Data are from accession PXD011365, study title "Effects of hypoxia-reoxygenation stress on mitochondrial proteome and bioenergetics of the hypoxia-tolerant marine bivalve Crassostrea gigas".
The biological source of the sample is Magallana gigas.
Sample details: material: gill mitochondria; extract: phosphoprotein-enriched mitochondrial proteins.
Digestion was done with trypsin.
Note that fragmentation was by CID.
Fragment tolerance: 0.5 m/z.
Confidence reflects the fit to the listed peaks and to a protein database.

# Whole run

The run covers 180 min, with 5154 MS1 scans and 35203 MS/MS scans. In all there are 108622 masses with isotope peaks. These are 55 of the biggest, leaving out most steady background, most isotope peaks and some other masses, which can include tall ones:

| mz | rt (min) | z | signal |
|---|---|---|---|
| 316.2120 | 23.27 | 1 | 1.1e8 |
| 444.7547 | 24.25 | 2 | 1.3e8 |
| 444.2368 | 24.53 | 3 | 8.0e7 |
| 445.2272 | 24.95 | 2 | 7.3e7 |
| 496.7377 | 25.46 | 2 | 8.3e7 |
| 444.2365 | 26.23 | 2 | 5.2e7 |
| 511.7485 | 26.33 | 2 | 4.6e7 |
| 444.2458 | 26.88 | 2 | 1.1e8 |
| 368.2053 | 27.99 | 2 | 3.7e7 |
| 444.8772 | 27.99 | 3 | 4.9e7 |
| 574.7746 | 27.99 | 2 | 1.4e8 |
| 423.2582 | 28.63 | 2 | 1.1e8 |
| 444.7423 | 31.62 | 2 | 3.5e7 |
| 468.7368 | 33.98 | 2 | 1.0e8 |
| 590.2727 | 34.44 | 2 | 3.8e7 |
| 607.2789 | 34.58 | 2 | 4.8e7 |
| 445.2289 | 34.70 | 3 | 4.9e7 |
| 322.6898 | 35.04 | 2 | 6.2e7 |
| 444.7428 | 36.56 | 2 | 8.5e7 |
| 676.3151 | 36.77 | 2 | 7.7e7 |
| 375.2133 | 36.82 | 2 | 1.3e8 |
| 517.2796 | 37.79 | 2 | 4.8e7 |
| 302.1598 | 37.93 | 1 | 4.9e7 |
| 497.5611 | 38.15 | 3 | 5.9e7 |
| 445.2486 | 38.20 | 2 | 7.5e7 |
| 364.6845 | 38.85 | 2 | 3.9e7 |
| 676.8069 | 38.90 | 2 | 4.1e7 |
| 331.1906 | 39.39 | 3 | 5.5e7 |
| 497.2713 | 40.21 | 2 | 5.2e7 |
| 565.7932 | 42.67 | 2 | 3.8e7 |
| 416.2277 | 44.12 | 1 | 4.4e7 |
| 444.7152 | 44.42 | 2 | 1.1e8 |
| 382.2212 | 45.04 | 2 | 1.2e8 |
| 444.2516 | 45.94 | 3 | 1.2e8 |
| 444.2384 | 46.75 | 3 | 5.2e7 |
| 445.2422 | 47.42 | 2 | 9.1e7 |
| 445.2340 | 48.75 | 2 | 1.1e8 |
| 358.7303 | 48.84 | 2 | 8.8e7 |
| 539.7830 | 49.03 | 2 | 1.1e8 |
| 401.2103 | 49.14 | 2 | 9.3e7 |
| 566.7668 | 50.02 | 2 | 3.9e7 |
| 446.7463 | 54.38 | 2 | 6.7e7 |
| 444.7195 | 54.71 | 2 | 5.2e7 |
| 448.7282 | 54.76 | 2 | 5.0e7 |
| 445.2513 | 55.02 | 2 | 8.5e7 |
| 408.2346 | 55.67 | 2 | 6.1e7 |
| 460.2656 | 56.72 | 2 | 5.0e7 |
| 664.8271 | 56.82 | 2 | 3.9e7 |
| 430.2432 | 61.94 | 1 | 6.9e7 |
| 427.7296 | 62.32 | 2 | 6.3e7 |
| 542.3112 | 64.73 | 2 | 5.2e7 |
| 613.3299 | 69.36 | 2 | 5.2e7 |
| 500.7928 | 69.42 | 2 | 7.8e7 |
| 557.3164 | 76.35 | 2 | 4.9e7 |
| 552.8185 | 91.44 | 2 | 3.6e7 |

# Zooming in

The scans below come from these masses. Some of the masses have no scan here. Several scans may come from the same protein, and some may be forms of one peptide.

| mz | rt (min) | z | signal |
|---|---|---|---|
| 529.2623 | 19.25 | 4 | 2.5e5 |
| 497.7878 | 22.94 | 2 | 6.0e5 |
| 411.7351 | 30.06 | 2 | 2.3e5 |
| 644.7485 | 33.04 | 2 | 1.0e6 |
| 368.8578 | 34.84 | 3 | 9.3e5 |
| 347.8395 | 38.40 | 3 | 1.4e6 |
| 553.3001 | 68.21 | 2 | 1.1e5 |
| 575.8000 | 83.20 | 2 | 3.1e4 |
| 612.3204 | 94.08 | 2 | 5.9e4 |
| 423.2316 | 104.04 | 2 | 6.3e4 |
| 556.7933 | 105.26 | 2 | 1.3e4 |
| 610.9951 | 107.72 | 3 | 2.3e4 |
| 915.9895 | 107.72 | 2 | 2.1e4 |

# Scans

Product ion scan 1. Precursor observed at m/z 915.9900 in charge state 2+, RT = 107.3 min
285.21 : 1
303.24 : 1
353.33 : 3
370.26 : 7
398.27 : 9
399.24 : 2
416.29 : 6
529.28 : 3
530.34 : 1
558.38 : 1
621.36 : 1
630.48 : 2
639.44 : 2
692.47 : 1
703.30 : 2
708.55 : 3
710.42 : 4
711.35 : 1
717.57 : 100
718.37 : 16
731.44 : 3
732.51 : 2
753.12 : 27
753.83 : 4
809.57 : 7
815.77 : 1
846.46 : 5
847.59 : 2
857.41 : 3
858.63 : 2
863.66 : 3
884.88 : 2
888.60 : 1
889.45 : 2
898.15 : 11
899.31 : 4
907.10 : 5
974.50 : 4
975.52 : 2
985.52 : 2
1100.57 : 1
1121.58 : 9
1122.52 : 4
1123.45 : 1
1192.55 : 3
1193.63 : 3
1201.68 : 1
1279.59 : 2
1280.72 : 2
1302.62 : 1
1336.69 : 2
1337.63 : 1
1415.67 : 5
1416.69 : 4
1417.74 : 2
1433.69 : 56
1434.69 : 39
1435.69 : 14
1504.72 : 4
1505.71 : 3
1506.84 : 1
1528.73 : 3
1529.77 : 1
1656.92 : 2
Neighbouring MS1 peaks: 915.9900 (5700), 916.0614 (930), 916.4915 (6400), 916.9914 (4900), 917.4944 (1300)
Possible identities:
  GGVLAPGSAFQDTTLLQR: almost certain
From: Saccharopine dehydrogenase NADP binding domain-containing protein (A0A8W8IFC2, Magallana gigas)
Marked peaks:
370.26 a5
398.27 b5
416.29 y3
529.28 y4
530.34 y4 isotope
630.48 y5
710.42 b9
711.35 b9 isotope
717.57 y13++
731.44 y6
732.51 y6 isotope
753.12 y14++
809.57 y15++
846.46 y7
847.59 y7 isotope
857.41 b10
907.10 precursor-H2O++
974.50 y8
975.52 y8 isotope
985.52 b11
1121.58 y9
1122.52 y9 isotope
1192.55 y10
1193.63 y10 isotope
1279.59 y11
1280.72 y11 isotope
1302.62 b14
1336.69 y12
1337.63 y12 isotope
1433.69 y13
1434.69 y13 isotope
1504.72 y14
1505.71 y14 isotope
1528.73 b16
1529.77 b16 isotope
1656.92 b17

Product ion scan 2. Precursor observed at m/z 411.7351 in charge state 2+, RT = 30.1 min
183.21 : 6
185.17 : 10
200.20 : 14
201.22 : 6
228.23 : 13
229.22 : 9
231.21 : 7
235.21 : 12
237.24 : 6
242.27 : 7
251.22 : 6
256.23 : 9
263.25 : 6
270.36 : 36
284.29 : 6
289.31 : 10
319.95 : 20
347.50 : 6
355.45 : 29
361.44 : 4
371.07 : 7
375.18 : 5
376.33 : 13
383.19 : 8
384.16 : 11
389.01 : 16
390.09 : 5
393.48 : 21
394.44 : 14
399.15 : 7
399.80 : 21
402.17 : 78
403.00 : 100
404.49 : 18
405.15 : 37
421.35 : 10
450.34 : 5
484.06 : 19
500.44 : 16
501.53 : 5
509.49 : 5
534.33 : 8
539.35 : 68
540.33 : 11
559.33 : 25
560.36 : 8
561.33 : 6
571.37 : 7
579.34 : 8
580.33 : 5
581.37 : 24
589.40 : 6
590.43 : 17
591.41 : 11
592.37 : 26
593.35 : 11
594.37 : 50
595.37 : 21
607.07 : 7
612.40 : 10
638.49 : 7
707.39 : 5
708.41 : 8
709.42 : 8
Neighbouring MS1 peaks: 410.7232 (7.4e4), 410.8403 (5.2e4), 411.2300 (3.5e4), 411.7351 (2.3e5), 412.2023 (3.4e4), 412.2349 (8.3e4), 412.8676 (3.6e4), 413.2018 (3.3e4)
Possible identities:
  [Acetyl]-AAVHINR: more likely than not
From: Ufm1-specific protease 2 (A0A8W8L371, Magallana gigas), if the peptide is right
Marked peaks:
185.17 b2
256.23 a3
270.36 y4++
284.29 b3
289.31 y2
319.95 y5++
355.45 y6++
384.16 y3-H2O
402.17 y3
403.00 precursor-H2O++
421.35 b4
534.33 b5
539.35 y4
540.33 y4 isotope
638.49 y5

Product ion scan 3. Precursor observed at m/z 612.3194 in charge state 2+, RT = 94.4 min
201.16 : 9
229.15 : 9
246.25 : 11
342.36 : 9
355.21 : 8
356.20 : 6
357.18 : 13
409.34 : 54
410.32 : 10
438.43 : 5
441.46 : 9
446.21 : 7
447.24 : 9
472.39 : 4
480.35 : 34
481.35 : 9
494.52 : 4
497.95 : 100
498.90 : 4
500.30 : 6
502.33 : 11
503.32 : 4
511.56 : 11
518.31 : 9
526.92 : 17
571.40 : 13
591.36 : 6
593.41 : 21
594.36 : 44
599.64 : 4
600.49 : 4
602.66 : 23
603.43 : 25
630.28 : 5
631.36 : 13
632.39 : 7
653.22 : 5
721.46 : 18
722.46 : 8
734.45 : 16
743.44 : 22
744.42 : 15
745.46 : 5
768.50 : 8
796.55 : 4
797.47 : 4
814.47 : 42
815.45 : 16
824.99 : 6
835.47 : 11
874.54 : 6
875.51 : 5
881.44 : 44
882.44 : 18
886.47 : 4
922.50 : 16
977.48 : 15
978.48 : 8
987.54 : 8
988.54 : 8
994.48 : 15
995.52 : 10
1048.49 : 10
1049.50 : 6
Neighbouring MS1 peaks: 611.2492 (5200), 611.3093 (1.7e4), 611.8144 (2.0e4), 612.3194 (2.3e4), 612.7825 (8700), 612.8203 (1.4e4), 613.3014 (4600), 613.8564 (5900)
Possible identities: unassigned

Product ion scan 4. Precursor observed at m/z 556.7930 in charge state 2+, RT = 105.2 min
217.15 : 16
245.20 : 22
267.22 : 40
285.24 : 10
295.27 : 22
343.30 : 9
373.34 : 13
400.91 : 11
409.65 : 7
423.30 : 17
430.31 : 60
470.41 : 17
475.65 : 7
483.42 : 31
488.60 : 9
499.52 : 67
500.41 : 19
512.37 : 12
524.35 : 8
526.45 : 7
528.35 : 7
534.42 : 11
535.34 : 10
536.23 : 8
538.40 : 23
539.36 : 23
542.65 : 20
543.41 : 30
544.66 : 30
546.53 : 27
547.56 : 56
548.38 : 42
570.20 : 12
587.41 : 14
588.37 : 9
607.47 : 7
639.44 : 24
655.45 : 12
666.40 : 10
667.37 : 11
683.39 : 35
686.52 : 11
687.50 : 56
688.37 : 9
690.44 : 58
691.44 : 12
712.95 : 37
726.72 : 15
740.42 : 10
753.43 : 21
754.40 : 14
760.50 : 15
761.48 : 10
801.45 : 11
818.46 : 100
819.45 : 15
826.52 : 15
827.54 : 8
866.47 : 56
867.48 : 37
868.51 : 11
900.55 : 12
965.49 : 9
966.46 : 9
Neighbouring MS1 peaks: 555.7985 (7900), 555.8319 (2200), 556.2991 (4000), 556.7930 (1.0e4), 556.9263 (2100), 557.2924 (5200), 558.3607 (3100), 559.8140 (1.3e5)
Possible identities:
  FFQFLGPEK: almost certain
From: Cilia- and flagella-associated protein 52 (CGI_10026256, K1RDT2, Magallana gigas)
Marked peaks:
267.22 a2
295.27 b2
373.34 y3
409.65 y7++
423.30 b3
430.31 y4
483.42 y8++
526.45 y5-NH3
543.41 y5
547.56 precursor-H2O++
655.45 a5
666.40 b5-NH3
683.39 b5
690.44 y6
691.44 y6 isotope
740.42 b6
801.45 y7-NH3
818.46 y7
965.49 y8
966.46 b8

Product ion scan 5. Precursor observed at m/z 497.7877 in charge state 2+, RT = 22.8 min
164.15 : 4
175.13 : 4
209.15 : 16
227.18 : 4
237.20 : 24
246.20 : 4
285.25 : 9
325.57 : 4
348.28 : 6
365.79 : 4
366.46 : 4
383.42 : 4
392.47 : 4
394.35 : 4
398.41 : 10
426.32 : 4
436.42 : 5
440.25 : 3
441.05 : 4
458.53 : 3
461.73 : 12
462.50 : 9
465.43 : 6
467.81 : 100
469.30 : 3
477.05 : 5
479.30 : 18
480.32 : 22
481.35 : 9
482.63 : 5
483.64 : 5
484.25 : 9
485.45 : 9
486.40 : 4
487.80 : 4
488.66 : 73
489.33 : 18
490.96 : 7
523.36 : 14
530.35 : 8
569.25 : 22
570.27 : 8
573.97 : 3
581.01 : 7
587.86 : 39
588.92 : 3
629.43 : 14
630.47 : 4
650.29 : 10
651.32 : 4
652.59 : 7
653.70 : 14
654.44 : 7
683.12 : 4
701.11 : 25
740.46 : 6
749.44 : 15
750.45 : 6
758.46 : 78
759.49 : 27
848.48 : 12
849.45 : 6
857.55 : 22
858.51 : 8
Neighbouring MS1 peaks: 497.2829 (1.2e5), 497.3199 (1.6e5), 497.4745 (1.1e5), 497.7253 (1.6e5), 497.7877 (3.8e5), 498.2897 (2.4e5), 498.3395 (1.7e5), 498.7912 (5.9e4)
Possible identities:
  HVEVGQVVK: almost certain
From: Heat shock 70 kDa protein 12A (A0A8W8KSN1, Magallana gigas)
Marked peaks:
209.15 a2
237.20 b2
246.20 y2
348.28 b3-H2O
488.66 precursor-H2O++
530.35 y5
629.43 y6
630.47 y6 isotope
650.29 b6
651.32 b6 isotope
740.46 y7-H2O
749.44 b7
750.45 b7 isotope
758.46 y7
759.49 y7 isotope
848.48 b8
849.45 b8 isotope
857.55 y8
858.51 y8 isotope

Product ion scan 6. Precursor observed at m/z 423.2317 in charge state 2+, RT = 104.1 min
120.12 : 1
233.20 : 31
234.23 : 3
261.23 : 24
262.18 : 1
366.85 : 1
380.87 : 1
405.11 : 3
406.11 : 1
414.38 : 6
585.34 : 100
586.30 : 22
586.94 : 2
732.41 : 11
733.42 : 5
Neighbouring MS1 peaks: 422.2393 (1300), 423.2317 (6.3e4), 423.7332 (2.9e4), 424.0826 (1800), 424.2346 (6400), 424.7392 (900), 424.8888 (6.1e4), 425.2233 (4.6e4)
Possible identities:
  LFGSFFK: almost certain
From: Heat shock 70 kDa protein 12A (A0A8W8KSN1, Magallana gigas)
Marked peaks:
120.12 imm(F)
233.20 a2
261.23 b2
405.11 b4
406.11 b4 isotope
414.38 precursor-H2O++
585.34 y5
586.30 y5 isotope
732.41 y6
733.42 y6 isotope

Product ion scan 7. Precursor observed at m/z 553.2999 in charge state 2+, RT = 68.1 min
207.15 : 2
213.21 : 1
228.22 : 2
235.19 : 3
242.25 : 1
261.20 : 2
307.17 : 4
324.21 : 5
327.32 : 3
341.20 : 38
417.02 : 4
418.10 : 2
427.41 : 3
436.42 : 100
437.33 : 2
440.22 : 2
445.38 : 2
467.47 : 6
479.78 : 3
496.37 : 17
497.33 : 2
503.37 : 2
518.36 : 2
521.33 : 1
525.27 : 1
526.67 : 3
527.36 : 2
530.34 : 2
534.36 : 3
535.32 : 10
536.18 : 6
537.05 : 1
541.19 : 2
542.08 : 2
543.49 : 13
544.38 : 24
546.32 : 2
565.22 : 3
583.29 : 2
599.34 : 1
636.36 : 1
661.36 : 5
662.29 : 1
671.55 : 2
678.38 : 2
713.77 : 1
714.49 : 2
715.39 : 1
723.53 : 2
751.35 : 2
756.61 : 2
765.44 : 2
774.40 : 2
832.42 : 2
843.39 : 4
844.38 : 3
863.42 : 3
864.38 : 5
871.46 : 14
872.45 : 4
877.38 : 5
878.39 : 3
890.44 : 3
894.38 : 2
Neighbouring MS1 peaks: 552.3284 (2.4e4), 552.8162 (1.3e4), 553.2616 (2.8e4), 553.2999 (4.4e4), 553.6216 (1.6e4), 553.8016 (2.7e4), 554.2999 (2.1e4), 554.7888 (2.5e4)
Possible identities:
  FSPLDTAQVK: highly likely
From: Pyridoxal-dependent decarboxylase domain-containing protein 1 (A0A8W8LPS6, Magallana gigas)
Marked peaks:
235.19 b2
436.42 y8++
479.78 y9++
544.38 precursor-H2O++
546.32 y5
843.39 b8-NH3
871.46 y8
872.45 y8 isotope

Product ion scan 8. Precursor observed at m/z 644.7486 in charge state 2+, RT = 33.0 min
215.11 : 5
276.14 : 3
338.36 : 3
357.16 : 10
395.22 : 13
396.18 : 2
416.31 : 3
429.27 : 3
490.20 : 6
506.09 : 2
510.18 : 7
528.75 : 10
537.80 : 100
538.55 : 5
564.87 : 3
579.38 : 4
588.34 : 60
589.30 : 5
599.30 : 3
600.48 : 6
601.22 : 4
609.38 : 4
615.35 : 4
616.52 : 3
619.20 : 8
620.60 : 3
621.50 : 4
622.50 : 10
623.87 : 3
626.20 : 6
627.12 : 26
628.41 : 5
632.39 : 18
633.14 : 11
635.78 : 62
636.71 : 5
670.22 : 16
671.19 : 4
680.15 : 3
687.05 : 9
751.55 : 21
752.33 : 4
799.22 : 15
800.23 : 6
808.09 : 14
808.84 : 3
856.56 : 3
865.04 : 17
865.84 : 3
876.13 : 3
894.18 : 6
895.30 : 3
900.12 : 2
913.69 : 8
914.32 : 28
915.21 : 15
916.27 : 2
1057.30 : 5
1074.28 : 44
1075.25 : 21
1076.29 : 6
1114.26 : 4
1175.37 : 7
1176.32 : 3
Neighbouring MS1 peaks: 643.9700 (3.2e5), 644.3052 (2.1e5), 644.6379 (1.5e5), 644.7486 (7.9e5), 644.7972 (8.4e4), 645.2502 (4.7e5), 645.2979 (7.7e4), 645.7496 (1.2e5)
Possible identities:
  ITC[Carbamidomethyl]DEC[Carbamidomethyl]DGYR: almost certain
From: Protein SSUH2-like protein (A0A8W8LRP1, Magallana gigas)
Marked peaks:
215.11 b2
357.16 b3-H2O
395.22 y3
396.18 y3 isotope
490.20 b4
510.18 y4
528.75 y8-H2O++
537.80 y8++
588.34 y9++
601.22 b5-H2O
619.20 b5
635.78 precursor-H2O++
670.22 y5
671.19 y5 isotope
799.22 y6
800.23 y6 isotope
894.18 b7
895.30 b7 isotope
914.32 y7
915.21 y7 isotope
1057.30 y8-NH3
1074.28 y8
1075.25 y8 isotope
1114.26 b9
1175.37 y9
1176.32 y9 isotope

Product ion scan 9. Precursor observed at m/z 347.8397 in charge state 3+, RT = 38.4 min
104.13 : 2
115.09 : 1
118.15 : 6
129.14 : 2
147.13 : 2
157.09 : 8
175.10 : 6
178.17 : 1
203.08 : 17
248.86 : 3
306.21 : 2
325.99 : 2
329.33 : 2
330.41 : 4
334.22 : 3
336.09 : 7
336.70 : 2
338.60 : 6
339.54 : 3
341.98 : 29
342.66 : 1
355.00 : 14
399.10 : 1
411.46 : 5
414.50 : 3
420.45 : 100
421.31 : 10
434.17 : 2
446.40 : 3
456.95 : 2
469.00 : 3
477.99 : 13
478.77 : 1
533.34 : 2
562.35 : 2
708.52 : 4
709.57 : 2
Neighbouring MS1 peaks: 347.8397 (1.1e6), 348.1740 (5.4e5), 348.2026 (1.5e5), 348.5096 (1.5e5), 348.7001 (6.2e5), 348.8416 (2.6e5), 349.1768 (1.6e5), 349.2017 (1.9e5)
Possible identities:
  SDMPDHLVK: almost certain
From: Protein SSUH2-like protein (A0A8W8LRP1, Magallana gigas)
Marked peaks:
147.13 y1
175.10 a2
203.08 b2
248.86 y4++
334.22 b3
355.00 y6++
420.45 y7++
477.99 y8++
708.52 y6
709.57 y6 isotope

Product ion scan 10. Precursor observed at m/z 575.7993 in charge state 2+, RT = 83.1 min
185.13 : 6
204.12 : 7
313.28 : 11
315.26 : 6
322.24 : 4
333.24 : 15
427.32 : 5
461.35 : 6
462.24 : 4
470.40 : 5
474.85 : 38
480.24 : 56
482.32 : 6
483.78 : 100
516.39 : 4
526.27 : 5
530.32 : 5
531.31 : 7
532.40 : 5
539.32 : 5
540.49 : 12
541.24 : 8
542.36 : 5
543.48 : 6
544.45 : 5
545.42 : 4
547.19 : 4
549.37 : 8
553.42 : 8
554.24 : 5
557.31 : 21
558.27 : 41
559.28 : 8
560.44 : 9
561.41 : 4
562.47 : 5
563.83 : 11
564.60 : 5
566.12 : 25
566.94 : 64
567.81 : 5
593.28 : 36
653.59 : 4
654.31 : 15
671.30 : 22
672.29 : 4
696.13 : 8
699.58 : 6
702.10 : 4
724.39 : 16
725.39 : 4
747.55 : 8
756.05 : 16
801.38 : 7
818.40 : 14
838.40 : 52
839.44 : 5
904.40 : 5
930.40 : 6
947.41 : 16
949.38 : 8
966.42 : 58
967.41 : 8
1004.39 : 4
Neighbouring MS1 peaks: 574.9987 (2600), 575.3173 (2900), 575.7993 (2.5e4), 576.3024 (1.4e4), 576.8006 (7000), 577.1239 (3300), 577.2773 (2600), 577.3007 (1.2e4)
Possible identities:
  AIQNMIFEGK: almost certain
From: Cilia- and flagella-associated protein 91 (A0A8W8L095, Magallana gigas)
Marked peaks:
185.13 b2
204.12 y2
313.28 b3
333.24 y3
427.32 b4
474.85 y8-H2O++
480.24 y4
483.78 y8++
540.49 y9++
541.24 b5-NH3
558.27 b5
559.28 b5 isotope
566.94 precursor-H2O++
593.28 y5
654.31 b6-NH3
671.30 b6
672.29 b6 isotope
724.39 y6
725.39 y6 isotope
801.38 b7-NH3
818.40 b7
838.40 y7
839.44 y7 isotope
930.40 b8-NH3
947.41 b8
949.38 y8-NH3
966.42 y8
967.41 y8 isotope
1004.39 b9

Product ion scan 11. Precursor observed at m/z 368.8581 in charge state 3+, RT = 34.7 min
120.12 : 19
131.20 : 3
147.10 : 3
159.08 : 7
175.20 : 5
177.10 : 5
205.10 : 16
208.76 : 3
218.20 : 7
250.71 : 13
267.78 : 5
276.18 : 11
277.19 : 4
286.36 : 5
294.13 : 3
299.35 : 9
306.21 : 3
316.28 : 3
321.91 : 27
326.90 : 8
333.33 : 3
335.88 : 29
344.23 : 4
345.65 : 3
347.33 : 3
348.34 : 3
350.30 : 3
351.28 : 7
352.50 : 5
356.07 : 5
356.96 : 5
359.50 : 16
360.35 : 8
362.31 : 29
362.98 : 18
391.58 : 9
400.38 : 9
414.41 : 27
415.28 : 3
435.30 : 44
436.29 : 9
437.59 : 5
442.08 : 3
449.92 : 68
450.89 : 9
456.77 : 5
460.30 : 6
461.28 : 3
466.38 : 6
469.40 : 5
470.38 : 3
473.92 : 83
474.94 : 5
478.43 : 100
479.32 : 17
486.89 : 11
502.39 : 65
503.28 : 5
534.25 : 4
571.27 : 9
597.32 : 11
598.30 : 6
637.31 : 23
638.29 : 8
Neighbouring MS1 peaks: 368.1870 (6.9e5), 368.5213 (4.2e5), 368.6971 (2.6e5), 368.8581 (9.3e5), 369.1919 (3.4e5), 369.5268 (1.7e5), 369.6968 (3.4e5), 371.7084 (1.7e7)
Possible identities:
  TGFQHVPYR: almost certain
From: Protein SSUH2-like protein (A0A8W8LRP1, Magallana gigas)
Marked peaks:
120.12 imm(F)
159.08 b2
175.20 y1
306.21 b3
326.90 b6-H2O++
335.88 b6++
362.98 precursor-H2O+++
400.38 y6++
435.30 y3
436.29 y3 isotope
473.92 y7++
502.39 y8++
534.25 y4
571.27 b5

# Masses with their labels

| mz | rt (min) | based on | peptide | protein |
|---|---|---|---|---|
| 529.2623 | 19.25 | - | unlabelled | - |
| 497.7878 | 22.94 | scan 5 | HVEVGQVVK | Heat shock 70 kDa protein 12A (A0A8W8KSN1) |
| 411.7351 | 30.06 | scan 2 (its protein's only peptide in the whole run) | [Acetyl]-AAVHINR (uncertain) | Ufm1-specific protease 2 (A0A8W8L371), if the peptide is right (rests on one peptide) |
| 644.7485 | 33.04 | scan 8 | ITC[Carbamidomethyl]DEC[Carbamidomethyl]DGYR | Protein SSUH2-like protein (A0A8W8LRP1) |
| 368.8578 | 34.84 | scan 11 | TGFQHVPYR | Protein SSUH2-like protein (A0A8W8LRP1) |
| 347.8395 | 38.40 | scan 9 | SDMPDHLVK | Protein SSUH2-like protein (A0A8W8LRP1) |
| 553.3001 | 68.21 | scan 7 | FSPLDTAQVK | Pyridoxal-dependent decarboxylase domain-containing protein 1 (A0A8W8LPS6) |
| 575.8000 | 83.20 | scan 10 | AIQNMIFEGK | Cilia- and flagella-associated protein 91 (A0A8W8L095) |
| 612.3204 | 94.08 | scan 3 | unlabelled | - |
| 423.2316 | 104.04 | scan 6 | LFGSFFK | Heat shock 70 kDa protein 12A (A0A8W8KSN1) |
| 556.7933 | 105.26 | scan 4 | FFQFLGPEK | Cilia- and flagella-associated protein 52 (K1RDT2) |
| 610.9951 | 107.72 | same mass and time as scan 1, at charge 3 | GGVLAPGSAFQDTTLLQR | Saccharopine dehydrogenase NADP binding domain-containing protein (A0A8W8IFC2) |
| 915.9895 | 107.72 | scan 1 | GGVLAPGSAFQDTTLLQR | Saccharopine dehydrogenase NADP binding domain-containing protein (A0A8W8IFC2) |

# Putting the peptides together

- Scans 5 and 6: 2 peptides of Heat shock 70 kDa protein 12A (A0A8W8KSN1, Magallana gigas). These scans cover residues 468-474 and 593-601 of its 928 residues.
- Scans 8, 9 and 11: 3 peptides of Protein SSUH2-like protein (A0A8W8LRP1, Magallana gigas). These scans cover residues 145-153, 263-272 and 296-304 of its 401 residues.